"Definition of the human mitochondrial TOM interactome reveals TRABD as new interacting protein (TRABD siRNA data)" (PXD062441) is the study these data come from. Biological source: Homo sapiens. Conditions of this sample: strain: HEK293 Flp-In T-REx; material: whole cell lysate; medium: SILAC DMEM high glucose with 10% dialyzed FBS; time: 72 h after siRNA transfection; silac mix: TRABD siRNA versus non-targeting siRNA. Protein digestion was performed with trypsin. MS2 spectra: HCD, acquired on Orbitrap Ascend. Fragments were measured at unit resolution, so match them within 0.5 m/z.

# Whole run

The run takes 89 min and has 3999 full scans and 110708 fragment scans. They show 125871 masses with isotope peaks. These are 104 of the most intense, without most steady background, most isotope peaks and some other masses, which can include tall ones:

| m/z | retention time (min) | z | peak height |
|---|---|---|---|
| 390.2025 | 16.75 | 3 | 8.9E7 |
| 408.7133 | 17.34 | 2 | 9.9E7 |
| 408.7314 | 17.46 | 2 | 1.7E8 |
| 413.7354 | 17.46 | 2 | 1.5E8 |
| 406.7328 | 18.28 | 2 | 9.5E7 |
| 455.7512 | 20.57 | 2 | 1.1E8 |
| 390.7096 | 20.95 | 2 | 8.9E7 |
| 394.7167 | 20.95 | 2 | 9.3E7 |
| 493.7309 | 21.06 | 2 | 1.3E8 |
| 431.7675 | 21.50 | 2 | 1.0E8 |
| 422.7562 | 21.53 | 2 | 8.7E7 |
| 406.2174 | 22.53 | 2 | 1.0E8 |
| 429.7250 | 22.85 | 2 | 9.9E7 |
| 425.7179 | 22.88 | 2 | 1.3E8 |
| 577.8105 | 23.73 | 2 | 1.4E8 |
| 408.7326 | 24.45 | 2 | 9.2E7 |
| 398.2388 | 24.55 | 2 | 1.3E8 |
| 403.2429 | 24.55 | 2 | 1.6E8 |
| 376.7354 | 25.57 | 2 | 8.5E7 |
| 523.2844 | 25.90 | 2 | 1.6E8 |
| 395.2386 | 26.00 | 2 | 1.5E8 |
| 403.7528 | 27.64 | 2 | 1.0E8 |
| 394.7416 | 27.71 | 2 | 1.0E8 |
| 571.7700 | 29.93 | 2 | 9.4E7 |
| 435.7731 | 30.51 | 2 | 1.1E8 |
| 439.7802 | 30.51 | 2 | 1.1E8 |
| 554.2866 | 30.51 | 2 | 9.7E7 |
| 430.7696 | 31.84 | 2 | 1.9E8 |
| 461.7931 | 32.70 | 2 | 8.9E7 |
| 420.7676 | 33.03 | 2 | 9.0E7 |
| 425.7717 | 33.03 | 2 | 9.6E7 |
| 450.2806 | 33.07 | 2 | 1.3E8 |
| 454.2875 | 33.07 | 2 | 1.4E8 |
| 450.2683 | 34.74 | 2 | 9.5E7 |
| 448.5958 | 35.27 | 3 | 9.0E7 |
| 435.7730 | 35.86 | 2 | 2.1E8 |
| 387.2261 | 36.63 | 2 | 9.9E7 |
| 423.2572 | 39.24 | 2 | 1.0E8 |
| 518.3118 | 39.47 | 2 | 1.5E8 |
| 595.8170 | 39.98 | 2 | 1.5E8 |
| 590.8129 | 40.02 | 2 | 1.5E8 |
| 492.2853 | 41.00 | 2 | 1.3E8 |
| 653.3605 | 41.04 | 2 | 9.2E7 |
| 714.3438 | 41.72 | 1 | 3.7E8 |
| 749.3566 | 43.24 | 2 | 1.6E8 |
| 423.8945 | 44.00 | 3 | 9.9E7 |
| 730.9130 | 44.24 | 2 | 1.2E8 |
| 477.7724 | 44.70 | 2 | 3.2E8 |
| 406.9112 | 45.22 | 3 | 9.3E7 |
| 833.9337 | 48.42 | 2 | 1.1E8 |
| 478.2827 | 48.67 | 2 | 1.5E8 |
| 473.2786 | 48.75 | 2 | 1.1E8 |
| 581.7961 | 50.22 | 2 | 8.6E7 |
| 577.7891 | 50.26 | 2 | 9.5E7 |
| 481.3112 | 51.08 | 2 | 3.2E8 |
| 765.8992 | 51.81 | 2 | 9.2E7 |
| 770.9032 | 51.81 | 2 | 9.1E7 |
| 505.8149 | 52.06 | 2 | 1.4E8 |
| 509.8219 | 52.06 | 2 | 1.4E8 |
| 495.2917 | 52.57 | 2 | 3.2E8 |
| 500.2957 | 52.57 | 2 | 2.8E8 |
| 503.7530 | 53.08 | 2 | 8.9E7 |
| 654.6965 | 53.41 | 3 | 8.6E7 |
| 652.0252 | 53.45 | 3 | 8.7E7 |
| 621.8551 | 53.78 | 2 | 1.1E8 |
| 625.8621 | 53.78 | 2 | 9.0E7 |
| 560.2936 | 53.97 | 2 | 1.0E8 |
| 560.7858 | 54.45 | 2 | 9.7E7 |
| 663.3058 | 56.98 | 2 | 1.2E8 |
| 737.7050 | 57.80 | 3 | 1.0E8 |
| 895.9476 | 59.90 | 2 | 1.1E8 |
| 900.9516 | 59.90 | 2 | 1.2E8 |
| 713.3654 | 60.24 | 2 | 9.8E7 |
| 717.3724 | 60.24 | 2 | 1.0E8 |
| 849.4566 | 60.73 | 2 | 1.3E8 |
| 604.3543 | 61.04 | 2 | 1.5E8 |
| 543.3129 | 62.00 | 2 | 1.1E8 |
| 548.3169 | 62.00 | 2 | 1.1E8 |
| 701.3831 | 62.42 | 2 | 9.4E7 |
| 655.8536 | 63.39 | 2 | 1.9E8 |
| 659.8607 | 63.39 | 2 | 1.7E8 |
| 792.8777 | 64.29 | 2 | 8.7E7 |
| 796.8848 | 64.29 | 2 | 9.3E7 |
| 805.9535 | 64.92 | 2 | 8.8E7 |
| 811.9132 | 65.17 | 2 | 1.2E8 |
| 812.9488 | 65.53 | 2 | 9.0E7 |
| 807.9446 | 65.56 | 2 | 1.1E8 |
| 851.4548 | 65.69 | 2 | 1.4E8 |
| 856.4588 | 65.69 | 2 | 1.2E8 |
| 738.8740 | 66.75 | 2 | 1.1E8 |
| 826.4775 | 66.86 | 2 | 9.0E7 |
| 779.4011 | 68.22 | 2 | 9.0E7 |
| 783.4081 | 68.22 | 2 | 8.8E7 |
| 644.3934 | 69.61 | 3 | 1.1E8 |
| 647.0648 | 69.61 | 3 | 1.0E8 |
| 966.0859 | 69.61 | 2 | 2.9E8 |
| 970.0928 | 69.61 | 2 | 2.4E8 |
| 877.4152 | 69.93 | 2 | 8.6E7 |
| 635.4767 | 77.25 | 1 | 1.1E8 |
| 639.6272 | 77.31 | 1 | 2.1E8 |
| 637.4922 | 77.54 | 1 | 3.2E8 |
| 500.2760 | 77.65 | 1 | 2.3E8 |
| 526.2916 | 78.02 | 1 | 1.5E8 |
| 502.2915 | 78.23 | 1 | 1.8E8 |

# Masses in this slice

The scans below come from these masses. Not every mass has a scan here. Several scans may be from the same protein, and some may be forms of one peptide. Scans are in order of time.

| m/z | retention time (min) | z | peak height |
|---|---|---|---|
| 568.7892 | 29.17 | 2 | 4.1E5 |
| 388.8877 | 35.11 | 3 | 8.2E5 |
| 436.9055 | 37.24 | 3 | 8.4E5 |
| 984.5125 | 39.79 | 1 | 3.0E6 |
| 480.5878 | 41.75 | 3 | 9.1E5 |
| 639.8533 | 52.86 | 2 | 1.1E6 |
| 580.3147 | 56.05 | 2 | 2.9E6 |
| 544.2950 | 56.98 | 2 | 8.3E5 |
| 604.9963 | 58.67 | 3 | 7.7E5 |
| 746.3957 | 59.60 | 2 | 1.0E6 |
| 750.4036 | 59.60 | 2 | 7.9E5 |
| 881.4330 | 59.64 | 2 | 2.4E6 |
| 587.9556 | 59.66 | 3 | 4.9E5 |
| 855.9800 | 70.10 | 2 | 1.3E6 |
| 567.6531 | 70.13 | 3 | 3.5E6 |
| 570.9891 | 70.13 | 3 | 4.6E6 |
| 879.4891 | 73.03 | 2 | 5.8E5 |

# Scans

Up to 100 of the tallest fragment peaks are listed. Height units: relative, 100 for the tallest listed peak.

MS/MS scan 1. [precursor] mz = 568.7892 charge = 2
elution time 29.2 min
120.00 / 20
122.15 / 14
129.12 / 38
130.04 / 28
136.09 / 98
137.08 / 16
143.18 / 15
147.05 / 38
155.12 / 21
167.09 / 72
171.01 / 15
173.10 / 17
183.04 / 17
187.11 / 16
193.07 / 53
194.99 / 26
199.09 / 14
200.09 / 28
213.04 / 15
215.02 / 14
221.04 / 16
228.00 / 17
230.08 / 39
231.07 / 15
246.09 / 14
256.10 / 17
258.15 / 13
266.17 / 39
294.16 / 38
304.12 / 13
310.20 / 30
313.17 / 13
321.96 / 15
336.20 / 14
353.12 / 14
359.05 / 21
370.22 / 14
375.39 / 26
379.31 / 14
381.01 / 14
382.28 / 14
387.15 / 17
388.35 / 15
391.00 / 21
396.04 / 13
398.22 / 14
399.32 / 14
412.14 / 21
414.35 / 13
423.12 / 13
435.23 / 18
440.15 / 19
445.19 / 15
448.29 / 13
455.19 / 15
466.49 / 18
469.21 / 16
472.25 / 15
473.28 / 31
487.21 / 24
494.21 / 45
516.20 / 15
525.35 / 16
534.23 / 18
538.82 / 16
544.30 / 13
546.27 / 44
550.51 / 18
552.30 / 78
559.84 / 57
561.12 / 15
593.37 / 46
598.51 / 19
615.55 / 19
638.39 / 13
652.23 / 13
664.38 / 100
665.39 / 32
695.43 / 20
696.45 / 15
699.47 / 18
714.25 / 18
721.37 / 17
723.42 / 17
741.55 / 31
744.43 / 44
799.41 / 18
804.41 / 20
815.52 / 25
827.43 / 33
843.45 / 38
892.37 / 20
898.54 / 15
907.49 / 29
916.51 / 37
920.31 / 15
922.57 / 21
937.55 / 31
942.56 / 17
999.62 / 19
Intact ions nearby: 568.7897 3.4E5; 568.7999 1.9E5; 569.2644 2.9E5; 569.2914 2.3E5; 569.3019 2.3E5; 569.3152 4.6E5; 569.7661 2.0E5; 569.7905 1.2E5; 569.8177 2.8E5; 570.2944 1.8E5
Explained peaks:
mz,ion
147.05,y1+ +K
310.20,y2+ +Y
473.28,y3+ +Y
544.30,y4+ +A
843.45,y7+ +EAV
942.56,y8+ +V
194.99,b1+ +(cam)-H
294.16,b2+ +V
423.12,b3+ +E
494.21,b4+ +A
593.37,b5+ +V
664.38,b6+ +A
827.43,b7+ +Y
129.12,y1-H2O+
167.09,a1+
266.17,a2+
559.84,precursor-H2O++
136.09,imm(Y)
665.39,b6+ M+1
First choice: (cam)-HVEAVAYYK
Match probability: 0.45
Other contenders: H(cam)VEAVAYYK (confidence 0.45)
Same sequence; the site is what is uncertain.

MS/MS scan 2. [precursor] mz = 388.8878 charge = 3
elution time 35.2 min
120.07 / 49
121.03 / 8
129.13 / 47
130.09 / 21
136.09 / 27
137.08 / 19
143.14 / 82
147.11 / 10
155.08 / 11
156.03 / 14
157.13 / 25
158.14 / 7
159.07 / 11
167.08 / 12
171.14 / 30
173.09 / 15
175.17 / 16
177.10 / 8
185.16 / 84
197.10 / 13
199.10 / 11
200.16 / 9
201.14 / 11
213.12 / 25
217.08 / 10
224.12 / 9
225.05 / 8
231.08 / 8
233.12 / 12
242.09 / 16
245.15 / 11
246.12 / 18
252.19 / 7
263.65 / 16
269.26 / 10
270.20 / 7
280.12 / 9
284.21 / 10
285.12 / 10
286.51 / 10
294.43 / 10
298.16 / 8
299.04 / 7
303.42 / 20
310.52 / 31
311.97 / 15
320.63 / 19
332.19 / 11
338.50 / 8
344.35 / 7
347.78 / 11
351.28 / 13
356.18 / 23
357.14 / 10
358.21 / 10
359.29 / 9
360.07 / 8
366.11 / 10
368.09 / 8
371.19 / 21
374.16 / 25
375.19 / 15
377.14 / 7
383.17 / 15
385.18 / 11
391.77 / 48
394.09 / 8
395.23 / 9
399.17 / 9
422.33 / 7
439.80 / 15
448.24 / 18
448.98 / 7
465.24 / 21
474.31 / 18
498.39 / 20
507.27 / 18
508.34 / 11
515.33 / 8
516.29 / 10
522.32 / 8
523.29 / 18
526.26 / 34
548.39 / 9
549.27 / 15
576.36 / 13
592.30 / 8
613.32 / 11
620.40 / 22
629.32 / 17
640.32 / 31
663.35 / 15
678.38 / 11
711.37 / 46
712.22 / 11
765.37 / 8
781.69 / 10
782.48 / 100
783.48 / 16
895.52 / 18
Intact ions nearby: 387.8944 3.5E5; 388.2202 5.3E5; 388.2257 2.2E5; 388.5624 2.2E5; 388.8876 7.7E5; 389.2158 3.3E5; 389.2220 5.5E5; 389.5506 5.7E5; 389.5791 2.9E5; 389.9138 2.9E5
Explained peaks:
mz,ion
185.16,y1+ +R(+10)
242.09,y2+ +G
526.26,y4+ +HF
640.32,y5+ +N
711.37,y6+ +A
356.18,y6++
782.48,y7+ +A
391.77,y7++
895.52,y8+ +L
448.24,y8++
171.14,b2+ +AV
270.20,b3+ +V
224.12,y2-H2O+
371.19,y3-H2O+
252.19,b3-H2O+
143.14,a2+
263.65,y4++ or b6++
120.07,imm(F)
712.22,y6+ M+1
783.48,y7+ M+1
First choice: AVVLAANHFGR(+10)
Match probability: 0.99
Other contenders: none found

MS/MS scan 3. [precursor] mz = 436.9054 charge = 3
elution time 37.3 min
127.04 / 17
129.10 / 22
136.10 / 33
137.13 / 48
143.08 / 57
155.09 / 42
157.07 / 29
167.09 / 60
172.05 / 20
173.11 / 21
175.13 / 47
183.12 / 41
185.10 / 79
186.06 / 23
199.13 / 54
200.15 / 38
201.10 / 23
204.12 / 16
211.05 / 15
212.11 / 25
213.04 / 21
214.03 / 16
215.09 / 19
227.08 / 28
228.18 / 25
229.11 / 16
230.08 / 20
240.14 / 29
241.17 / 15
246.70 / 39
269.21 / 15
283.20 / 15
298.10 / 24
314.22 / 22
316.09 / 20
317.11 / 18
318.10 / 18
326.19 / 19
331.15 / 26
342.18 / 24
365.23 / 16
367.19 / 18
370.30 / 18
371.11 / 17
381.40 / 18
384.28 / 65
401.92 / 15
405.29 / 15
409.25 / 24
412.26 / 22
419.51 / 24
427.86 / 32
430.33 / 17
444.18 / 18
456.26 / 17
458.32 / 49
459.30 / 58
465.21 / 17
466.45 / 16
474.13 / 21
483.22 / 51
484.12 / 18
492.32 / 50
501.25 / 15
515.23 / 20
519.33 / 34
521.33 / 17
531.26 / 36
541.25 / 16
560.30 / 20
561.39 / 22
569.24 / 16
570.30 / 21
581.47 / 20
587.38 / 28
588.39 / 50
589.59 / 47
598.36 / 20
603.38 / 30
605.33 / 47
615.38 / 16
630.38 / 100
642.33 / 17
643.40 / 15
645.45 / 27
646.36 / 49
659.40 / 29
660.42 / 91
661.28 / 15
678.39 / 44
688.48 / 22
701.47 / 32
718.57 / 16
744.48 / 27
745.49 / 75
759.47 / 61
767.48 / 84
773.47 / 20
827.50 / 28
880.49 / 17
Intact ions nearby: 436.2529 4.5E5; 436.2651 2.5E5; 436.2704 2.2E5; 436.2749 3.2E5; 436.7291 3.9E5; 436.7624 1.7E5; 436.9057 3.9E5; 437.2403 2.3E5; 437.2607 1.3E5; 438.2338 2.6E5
Explained peaks:
mz,ion
185.10,y1+ +R(+10)
412.26,y3+ +QV
483.22,y4+ +A
630.38,y5+ +F
767.48,y6+ +H
384.28,y6++
880.49,y7+ +L
541.25,y9++ +NS
598.36,y10++ +N
342.18,b3+ +LNN
167.09,y1-H2O+
314.22,a3+
484.12,y4+ M+1
First choice: LNNSLHFAQVR(+10)
Match probability: 0.99
Other contenders: none found

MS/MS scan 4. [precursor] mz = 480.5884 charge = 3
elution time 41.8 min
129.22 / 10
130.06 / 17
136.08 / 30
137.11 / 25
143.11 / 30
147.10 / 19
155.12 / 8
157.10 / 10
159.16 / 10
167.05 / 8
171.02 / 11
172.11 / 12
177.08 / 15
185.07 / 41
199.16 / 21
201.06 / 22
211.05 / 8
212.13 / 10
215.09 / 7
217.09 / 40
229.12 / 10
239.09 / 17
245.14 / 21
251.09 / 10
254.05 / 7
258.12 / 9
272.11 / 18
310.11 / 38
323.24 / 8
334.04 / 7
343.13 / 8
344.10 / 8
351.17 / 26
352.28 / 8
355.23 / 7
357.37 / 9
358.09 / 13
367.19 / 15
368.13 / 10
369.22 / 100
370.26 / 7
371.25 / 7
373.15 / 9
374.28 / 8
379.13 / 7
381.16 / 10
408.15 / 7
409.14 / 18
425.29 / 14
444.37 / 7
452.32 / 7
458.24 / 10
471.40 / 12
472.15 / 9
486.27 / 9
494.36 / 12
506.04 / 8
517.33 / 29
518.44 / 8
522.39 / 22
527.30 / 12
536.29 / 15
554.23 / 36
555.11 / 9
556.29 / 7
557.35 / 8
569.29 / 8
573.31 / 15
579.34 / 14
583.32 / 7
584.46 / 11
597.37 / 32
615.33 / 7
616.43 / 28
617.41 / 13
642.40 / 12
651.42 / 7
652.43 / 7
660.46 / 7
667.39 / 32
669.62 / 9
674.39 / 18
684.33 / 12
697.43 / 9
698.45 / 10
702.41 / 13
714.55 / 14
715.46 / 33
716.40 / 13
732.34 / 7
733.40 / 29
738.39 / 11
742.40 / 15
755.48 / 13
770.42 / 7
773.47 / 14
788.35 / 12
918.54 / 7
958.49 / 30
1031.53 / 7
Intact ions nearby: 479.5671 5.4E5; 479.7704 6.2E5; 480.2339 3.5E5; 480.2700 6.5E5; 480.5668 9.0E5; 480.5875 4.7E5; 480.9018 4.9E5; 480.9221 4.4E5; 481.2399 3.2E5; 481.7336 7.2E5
Explained peaks:
mz,ion
185.07,y1+ +R(+10)
369.22,y3+ +PS
597.37,y5+ +DL
698.45,y6+ +T
918.54,y8+ +GY
1031.53,y9+ +I
171.02,b2+ +GI
409.14,b4+ +TH
579.34,b6+ +IG
742.40,b7+ +Y
958.49,b9+ +TD
536.29,b10++ +L
167.05,y1-H2O+
351.17,y3-H2O+
527.30,b10-H2O++
143.11,a2+
381.16,a4+
272.11,y2+ or b3+
136.08,imm(Y)
352.28,y3-H2O+ M+1
370.26,y3+ M+1
First choice: GITHIGYTDLPSR(+10)
Match probability: 0.99
Other contenders: none found

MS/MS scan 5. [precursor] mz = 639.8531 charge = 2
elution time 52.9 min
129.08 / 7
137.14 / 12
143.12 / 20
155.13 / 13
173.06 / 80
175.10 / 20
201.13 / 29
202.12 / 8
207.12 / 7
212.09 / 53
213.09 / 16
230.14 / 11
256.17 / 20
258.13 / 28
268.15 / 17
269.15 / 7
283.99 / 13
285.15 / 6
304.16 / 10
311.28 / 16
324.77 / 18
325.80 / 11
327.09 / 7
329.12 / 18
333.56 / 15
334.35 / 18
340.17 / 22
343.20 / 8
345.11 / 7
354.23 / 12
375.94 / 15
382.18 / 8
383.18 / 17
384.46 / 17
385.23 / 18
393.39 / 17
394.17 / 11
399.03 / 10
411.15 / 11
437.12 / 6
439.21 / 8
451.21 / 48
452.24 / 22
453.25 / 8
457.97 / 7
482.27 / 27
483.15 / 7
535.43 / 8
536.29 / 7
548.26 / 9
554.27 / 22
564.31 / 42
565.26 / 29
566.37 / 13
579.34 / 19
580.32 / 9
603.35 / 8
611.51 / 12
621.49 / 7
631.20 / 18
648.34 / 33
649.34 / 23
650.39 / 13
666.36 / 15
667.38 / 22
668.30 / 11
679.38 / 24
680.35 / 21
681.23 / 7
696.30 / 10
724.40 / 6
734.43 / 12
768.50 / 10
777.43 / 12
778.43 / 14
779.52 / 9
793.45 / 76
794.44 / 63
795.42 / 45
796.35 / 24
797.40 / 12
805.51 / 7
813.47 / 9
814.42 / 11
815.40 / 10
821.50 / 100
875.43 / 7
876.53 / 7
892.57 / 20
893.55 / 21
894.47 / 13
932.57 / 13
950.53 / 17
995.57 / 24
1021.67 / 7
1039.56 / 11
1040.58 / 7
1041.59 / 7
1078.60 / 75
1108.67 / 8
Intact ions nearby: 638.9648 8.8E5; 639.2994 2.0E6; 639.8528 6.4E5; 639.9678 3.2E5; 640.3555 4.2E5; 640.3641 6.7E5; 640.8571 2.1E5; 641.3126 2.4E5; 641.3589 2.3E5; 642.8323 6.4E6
Explained peaks:
mz,ion
155.13,y1+ +K(+8)
268.15,y2+ +L
383.18,y3+ +D
482.27,y4+ +V
724.40,y6+ +LE
821.50,y7+ +P
950.53,y8+ +E
1021.67,y9+ +A
1078.60,y10+ +G
201.13,b2+ +SL
258.13,b3+ +G
329.12,b4+ +A
137.14,y1-H2O+
932.57,y8-H2O+
311.28,b4-H2O+
173.06,a2+
230.14,a3+
483.15,y4+ M+1
First choice: SLGAEPLEVDLK(+8)
Match probability: 0.99
Other contenders: none found

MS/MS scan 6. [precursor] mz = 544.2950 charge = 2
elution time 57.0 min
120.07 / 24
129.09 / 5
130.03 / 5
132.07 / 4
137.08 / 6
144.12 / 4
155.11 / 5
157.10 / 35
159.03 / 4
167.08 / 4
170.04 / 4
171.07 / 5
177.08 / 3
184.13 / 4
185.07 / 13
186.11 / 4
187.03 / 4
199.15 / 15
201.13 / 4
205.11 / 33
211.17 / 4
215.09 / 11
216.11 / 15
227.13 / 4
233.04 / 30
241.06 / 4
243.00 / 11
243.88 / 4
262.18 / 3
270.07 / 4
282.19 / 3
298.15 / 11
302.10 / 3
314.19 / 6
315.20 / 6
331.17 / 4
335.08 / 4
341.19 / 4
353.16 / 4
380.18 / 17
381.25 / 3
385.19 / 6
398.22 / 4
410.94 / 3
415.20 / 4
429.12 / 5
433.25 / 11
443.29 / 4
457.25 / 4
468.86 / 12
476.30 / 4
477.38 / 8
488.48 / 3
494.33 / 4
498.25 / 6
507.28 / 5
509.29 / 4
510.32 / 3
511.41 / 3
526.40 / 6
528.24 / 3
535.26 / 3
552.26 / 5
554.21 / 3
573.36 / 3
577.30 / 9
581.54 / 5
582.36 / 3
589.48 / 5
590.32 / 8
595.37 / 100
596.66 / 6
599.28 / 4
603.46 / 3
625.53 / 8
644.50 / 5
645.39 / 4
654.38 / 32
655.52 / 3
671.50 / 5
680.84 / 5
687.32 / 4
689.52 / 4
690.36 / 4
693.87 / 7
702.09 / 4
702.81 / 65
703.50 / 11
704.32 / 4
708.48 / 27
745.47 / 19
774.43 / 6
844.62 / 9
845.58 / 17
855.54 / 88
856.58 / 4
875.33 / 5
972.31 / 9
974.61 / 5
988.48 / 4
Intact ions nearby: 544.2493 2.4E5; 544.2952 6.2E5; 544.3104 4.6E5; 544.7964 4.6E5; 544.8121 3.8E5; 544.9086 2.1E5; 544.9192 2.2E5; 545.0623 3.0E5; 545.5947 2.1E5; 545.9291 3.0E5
Explained peaks:
mz,ion
185.07,y1+ +R(+10)
314.19,y2+ +E
385.19,y3+ +A
498.25,y4+ +L
595.37,y5+ +P
298.15,y5++
708.48,y6+ +L
855.54,y7+ +F
233.04,b2+ +TM
380.18,b3+ +F
590.32,b5+ +LP
703.50,b6+ +L
774.43,b7+ +A
577.30,y5-H2O+
215.09,b2-H2O+
216.11,b2-NH3+
205.11,a2+
120.07,imm(F)
381.25,b3+ M+1
704.32,b6+ M+1
856.58,y7+ M+1
First choice: TMFLPLAER(+10)
Match probability: 0.99
Other contenders: none found

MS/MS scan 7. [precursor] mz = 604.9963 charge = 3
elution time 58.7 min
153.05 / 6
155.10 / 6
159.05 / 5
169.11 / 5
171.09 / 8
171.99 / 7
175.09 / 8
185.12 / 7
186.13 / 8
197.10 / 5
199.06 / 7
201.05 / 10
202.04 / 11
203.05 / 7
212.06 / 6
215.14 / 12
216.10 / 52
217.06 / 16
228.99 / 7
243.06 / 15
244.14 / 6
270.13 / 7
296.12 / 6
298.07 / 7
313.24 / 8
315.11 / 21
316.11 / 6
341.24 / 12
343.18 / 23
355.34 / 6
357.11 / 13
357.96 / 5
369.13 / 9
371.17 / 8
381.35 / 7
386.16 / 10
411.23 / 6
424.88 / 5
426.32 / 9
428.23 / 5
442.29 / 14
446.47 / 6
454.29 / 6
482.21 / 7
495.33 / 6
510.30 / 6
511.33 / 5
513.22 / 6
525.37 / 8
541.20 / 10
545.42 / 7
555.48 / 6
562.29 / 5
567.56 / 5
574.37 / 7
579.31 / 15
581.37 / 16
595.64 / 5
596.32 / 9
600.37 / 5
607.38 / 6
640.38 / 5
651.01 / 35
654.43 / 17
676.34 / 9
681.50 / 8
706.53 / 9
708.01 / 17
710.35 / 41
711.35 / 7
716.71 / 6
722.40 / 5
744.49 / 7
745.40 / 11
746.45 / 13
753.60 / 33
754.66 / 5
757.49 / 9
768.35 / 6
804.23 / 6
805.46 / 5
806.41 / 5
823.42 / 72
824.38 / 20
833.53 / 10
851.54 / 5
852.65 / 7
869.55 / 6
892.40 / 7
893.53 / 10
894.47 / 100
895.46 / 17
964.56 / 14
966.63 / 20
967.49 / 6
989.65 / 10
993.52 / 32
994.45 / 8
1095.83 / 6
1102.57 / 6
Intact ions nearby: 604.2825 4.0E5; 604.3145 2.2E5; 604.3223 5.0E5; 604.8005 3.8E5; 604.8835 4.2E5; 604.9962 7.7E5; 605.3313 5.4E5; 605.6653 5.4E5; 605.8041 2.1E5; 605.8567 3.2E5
Explained peaks:
mz,ion
155.10,y1+ +K(+8)
381.35,y3+ +LL
833.53,y7+
989.65,y9+ +GV
1102.57,y10+ +L
651.01,y12++ +PT
757.49,y14++ +VN
823.42,y15++ +M
169.11,b2+ +AP
513.22,b5+ +MVN
708.01,y13++ or b14-H2O++
First choice: APMVNPTLGVHEADLLK(+8)
Match probability: 0.75
Other contenders: none found

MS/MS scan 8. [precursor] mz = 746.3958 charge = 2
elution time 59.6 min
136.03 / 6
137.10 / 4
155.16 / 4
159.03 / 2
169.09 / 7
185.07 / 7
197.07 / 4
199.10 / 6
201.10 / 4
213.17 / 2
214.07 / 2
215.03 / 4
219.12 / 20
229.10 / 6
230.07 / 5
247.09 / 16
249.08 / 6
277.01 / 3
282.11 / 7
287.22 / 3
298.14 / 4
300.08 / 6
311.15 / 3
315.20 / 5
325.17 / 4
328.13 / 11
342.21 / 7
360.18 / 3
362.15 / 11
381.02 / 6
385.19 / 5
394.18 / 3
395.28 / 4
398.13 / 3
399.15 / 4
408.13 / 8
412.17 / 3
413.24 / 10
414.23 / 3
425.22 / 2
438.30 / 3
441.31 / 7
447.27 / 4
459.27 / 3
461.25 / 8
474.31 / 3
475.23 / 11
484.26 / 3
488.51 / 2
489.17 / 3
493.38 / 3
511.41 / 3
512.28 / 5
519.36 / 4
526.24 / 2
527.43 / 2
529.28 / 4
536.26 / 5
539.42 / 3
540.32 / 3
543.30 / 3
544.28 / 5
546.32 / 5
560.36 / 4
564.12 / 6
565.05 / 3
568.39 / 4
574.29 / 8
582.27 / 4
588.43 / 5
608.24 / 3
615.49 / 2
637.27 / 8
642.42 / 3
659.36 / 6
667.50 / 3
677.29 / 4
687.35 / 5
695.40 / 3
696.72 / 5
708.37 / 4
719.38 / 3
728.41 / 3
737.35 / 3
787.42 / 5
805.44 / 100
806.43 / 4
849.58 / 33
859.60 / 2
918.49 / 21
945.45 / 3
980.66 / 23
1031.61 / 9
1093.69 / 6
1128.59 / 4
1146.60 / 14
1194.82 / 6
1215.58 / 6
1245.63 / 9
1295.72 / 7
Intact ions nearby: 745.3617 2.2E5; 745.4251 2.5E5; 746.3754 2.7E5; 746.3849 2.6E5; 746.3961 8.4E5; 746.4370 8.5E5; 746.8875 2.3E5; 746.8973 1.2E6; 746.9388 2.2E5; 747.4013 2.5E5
Explained peaks:
mz,ion
408.13,y3+ +C(cam)TK
536.26,y4+ +Q
637.27,y5+ +T
708.37,y6+ +A
805.44,y7+ +P
918.49,y8+ +L
1031.61,y9+ +L
1146.60,y10+ +D
1245.63,y11+ +V
247.09,b2+ +VF
461.25,b4+ +VD
574.29,b5+ +L
687.35,b6+ +L
787.42,y7-H2O+
1128.59,y10-H2O+
229.10,b2-H2O+
328.13,b3-H2O+
219.12,a2+
546.32,a5+
659.36,a6+
806.43,y7+ M+1
First choice: VFVDLLPATQC(cam)TK
Match probability: 0.99
Other contenders: none found

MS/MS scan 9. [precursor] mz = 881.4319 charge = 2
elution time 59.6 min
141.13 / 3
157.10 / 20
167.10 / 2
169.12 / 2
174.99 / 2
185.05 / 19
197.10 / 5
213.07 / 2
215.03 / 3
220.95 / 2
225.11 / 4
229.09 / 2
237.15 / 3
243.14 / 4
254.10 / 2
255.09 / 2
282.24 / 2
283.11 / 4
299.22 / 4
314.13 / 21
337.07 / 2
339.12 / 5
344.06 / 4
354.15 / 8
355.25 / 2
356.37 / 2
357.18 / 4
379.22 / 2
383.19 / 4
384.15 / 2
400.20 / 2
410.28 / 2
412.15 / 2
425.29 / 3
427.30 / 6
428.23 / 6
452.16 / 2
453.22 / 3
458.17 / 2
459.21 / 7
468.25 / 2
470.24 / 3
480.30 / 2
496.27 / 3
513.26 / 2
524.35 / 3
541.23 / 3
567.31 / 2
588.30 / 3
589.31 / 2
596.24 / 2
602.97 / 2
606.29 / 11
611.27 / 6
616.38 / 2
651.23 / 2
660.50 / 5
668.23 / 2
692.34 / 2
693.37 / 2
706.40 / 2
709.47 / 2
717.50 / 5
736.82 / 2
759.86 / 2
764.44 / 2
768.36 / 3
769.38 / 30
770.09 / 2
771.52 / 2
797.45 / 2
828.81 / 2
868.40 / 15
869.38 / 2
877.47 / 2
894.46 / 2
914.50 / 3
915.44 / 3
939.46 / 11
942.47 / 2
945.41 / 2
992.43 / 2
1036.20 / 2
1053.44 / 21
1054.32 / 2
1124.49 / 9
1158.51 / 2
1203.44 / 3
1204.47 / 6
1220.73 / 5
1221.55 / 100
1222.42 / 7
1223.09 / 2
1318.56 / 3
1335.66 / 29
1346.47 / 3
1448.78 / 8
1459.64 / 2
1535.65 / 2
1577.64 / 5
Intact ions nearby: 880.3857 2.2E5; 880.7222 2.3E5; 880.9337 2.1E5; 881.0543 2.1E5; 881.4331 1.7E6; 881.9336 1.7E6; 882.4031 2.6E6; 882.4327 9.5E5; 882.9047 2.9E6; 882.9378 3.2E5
Explained peaks:
mz,ion
299.22,y2+ +NR(+10)
459.21,y3+ +C(cam)
606.29,y4+ +F
769.38,y5+ +Y
868.40,y6+ +V
939.46,y7+ +A
470.24,y7++
1053.44,y8+ +N
1124.49,y9+ +A
1221.55,y10+ +P
611.27,y10++
1335.66,y11+ +N
1448.78,y12+ +L
314.13,b3+ +AIE
427.30,b4+ +L
541.23,b5+ +N
894.46,b9+
588.30,y4-H2O+
1204.47,y10-NH3+
1318.56,y11-NH3+
524.35,b5-NH3+
157.10,a2+
513.26,a5+
185.05,y1+ or b2+
869.38,y6+ M+1
1054.32,y8+ M+1
1222.42,y10+ M+1
First choice: AIELNPANAVYFC(cam)NR(+10)
Match probability: 0.99
Other contenders: none found

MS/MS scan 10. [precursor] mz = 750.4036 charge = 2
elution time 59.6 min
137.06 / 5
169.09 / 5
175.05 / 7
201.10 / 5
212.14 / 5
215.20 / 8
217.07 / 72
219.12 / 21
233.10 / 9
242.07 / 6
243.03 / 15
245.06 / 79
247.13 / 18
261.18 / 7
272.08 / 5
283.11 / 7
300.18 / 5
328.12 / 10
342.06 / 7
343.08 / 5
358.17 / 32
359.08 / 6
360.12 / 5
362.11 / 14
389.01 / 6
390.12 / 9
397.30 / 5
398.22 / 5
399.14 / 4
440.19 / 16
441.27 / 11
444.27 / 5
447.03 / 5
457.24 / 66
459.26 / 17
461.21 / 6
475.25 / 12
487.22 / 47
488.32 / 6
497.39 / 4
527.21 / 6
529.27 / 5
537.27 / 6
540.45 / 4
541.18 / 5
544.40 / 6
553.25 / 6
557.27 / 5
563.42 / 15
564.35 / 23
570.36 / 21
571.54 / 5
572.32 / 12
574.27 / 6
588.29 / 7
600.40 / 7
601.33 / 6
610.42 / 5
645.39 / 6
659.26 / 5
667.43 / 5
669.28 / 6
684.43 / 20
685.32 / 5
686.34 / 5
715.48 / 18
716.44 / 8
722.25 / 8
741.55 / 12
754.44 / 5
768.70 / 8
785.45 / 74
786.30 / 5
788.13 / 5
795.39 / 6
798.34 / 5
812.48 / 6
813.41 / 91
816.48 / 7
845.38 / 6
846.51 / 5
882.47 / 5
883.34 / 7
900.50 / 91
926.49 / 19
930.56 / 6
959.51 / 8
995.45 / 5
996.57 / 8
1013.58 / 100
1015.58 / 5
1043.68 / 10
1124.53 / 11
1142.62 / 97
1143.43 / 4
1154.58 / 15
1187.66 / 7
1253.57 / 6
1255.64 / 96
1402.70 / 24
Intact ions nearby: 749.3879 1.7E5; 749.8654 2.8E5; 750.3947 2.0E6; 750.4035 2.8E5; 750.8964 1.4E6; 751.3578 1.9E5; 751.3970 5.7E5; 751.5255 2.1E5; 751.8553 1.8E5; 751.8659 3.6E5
Against scan 8, the neutral mass is about 8.02 Da heavier. Shared peaks include that scan's b2+, b4+ and b5+. Moved by the same mass: that scan's y4+ to 544.40, y5+ to 645.39, y7+ to 813.41, y8+ to 926.49, y10+ to 1154.58.
Explained peaks:
mz,ion
544.40,y4+
645.39,y5+ +T
813.41,y7+ +PA
926.49,y8+ +L
1154.58,y10+ +DL
1253.57,y11+ +V
247.13,b2+ +VF
461.21,b4+ +VD
574.27,b5+ +L
137.06,y1-H2O+
527.21,y4-NH3+
795.39,y7-H2O+
328.12,b3-H2O+
669.28,b6-H2O+
219.12,a2+
741.55,precursor-H2O++
First choice: VFVDLLPATQC(cam)TK(+8)
Match probability: 0.90
Other contenders: none found

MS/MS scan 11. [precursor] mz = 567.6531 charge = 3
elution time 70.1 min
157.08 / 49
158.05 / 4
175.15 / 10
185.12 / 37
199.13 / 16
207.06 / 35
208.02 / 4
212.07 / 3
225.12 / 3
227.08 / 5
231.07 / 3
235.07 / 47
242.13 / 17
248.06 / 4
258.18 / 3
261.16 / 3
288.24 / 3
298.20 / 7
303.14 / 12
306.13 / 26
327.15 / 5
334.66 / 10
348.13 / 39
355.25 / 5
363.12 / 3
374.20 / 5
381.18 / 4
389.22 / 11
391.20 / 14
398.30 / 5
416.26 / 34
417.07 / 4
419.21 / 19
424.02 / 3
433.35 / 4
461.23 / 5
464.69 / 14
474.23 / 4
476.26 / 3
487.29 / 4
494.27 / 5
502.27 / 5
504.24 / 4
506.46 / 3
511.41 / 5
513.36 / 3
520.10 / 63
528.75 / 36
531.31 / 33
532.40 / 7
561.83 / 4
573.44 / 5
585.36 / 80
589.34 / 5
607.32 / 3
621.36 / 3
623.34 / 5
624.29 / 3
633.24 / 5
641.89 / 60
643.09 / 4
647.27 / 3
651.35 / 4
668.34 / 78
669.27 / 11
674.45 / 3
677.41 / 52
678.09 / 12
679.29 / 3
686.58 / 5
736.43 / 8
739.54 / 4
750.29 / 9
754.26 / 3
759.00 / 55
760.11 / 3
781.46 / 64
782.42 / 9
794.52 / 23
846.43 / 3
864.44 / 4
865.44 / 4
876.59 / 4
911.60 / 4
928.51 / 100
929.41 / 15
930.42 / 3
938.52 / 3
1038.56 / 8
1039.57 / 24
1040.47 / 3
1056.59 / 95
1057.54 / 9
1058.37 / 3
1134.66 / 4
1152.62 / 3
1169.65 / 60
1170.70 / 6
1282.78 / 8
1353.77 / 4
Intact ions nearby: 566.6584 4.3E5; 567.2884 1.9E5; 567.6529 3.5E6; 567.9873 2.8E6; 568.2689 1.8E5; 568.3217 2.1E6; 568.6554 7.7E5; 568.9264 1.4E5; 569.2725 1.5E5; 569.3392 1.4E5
Explained peaks:
mz,ion
175.15,y1+ +R
288.24,y2+ +L
416.26,y3+ +Q
531.31,y4+ +D
668.34,y5+ +H
334.66,y5++
781.46,y6+ +L
928.51,y7+ +F
464.69,y7++
1056.59,y8+ +Q
528.75,y8++
1169.65,y9+ +I
585.36,y9++
1282.78,y10+ +I
641.89,y10++
1353.77,y11+ +A
677.41,y11++
759.00,y12++ +Y
794.52,y13++ +A
185.12,b2+ +LA
348.13,b3+ +Y
419.21,b4+ +A
398.30,y3-H2O+
513.36,y4-H2O+
651.35,y5-NH3+
1038.56,y8-H2O+
1039.57,y8-NH3+
157.08,y1-H2O+ or a2+
391.20,a4+ or y6++
417.07,y3+ M+1
669.27,y5+ M+1
782.42,y6+ M+1
929.41,y7+ M+1
1040.47,y8-NH3+ M+1
1057.54,y8+ M+1
First choice: LAYAIIQFLHDQLR
Match probability: 0.99
Other contenders: none found

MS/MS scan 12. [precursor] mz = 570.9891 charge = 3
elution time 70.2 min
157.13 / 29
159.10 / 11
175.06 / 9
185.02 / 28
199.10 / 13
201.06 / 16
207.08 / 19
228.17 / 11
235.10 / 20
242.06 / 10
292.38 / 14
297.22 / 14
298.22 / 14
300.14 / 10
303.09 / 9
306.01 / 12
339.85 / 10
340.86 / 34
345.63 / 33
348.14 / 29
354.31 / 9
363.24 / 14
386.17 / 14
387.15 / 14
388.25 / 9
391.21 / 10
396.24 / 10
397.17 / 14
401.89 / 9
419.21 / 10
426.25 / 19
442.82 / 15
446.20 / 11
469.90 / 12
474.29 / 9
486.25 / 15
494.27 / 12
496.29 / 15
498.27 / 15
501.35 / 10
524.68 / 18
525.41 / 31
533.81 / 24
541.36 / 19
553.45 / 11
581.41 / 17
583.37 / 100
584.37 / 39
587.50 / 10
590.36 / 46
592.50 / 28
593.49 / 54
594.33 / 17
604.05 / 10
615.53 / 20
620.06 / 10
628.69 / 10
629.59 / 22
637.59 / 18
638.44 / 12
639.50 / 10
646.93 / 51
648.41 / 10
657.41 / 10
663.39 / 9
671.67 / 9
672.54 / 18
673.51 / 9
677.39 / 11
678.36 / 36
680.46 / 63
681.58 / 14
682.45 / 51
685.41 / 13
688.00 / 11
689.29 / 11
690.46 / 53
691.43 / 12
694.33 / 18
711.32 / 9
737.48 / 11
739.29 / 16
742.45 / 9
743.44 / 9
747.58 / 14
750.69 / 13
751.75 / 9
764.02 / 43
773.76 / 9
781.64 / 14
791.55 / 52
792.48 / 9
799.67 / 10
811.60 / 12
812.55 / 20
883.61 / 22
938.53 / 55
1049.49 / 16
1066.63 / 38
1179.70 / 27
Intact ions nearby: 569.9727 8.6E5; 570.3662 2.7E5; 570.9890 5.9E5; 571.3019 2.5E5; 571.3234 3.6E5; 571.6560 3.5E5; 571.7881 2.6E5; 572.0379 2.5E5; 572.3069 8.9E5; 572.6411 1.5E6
Relative to scan 11, the neutral mass is about 10.01 Da heavier. Recurring here: scan 11's b3+ and b4+. Moved by the same mass: that scan's y3+ to 426.25, y4+ to 541.36, y5+ to 678.36, y6+ to 791.55, y7+ to 938.53.
Explained peaks:
mz,ion
426.25,y3+ +QLR(+10)
541.36,y4+ +D
678.36,y5+ +H
791.55,y6+ +L
938.53,y7+ +F
469.90,y7++
1066.63,y8+ +Q
533.81,y8++
1179.70,y9+ +I
590.36,y9++
646.93,y10++ +I
682.45,y11++ +A
799.67,y13++ +AY
348.14,b3+ +LAY
419.21,b4+ +A
157.13,a2+
185.02,y1+ or b2+
764.02,y12++ or b13++
792.48,y6+ M+1
First choice: LAYAIIQFLHDQLR(+10)
Match probability: 0.99
Other contenders: none found

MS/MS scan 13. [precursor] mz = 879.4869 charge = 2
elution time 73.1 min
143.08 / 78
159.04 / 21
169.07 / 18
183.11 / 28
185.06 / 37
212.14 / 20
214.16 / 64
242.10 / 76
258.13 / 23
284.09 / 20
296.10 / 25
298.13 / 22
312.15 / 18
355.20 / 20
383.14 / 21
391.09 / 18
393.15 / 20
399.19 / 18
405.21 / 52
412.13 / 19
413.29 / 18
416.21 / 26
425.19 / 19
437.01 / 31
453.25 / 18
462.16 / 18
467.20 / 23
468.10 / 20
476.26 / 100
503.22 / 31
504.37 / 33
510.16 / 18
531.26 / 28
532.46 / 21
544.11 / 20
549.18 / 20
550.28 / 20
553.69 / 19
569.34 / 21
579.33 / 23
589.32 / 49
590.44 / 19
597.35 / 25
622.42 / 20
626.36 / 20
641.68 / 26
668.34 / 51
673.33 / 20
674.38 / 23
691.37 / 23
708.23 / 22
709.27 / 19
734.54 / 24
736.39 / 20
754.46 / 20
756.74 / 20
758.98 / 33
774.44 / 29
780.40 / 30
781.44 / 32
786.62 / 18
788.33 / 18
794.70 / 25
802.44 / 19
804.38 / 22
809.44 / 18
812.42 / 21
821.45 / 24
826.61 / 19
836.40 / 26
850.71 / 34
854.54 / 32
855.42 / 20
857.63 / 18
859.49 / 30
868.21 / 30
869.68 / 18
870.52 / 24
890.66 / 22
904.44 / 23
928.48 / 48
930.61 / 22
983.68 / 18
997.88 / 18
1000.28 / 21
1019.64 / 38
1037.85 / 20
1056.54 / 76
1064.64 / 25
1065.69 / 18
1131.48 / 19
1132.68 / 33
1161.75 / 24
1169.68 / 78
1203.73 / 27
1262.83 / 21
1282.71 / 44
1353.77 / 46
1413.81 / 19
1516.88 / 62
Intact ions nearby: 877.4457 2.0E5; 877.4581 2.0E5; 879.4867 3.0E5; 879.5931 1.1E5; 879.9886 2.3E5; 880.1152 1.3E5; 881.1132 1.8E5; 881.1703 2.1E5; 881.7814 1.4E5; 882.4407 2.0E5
Against scan 11, the neutral mass is about 57.02 Da heavier. Shared peaks include that scan's y5+, y6+, y7+, y8+, y9+, y10+, y11+ and y12++. Moved by the same mass: that scan's b2+ to 242.10, b3+ to 405.21, b4+ to 476.26.
Explained peaks:
mz,ion
416.21,y3+ +QLR
531.26,y4+ +D
668.34,y5+ +H
781.44,y6+ +L
928.48,y7+ +F
1056.54,y8+ +Q
1169.68,y9+ +I
1282.71,y10+ +I
1353.77,y11+ +A
1516.88,y12+ +Y
758.98,y12++
242.10,b2+ +(cam)-LA
405.21,b3+ +Y
476.26,b4+ +A
589.32,b5+ +I
399.19,y3-NH3+
812.42,b7-H2O+
143.08,a1+
214.16,a2+
674.38,a6+
802.44,a7+
870.52,precursor-H2O++
590.44,b5+ M+1
First choice: (cam)-LAYAIIQFLHDQLR
Match probability: 0.90
Other contenders: none found

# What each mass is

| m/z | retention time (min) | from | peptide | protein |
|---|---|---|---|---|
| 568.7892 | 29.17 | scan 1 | (cam)-HVEAVAYYK (site uncertain) | SGTA |
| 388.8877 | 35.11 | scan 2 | AVVLAANHFGR(+10) | NNT |
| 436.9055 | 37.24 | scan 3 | LNNSLHFAQVR(+10) | NAA25 |
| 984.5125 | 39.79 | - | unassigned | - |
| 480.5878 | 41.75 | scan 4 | GITHIGYTDLPSR(+10) | NNT |
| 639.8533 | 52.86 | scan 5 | SLGAEPLEVDLK(+8) | NNT |
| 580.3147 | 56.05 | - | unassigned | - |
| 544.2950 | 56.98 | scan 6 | TMFLPLAER(+10) | NAA25 |
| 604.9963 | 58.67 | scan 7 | APMVNPTLGVHEADLLK(+8) (uncertain) | NNT, if the peptide is right |
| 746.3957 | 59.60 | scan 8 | VFVDLLPATQC(cam)TK | NAA25 |
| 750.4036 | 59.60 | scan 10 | VFVDLLPATQC(cam)TK(+8) | NAA25 |
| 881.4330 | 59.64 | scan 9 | AIELNPANAVYFC(cam)NR(+10) | SGTA |
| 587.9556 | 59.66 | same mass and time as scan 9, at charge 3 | AIELNPANAVYFC(cam)NR(+10) | SGTA |
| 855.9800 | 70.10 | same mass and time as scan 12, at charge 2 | LAYAIIQFLHDQLR(+10) | SGTA |
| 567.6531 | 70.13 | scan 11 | LAYAIIQFLHDQLR | SGTA |
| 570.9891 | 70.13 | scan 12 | LAYAIIQFLHDQLR(+10) | SGTA |
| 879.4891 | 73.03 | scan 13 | (cam)-LAYAIIQFLHDQLR | SGTA |

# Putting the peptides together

- Scans 1, 9, 11, 12 and 13: 3 peptides of Small glutamine-rich tetratricopeptide repeat-containing protein alpha (SGTA, O43765). These scans cover residues 7-20, 117-131 and 175-183 of its 313 residues.
- Scans 2, 4 and 5: 3 peptides of NAD(P) transhydrogenase, mitochondrial (NNT, Q13423). These scans cover residues 203-213, 268-279 and 367-379 of its 1086 residues. Scan 7 may belong here too.
- Scans 3, 6, 8 and 10: 3 peptides of N-alpha-acetyltransferase 25, NatB auxiliary subunit (NAA25, Q14CX7). These scans cover residues 171-179, 371-383 and 603-613 of its 972 residues.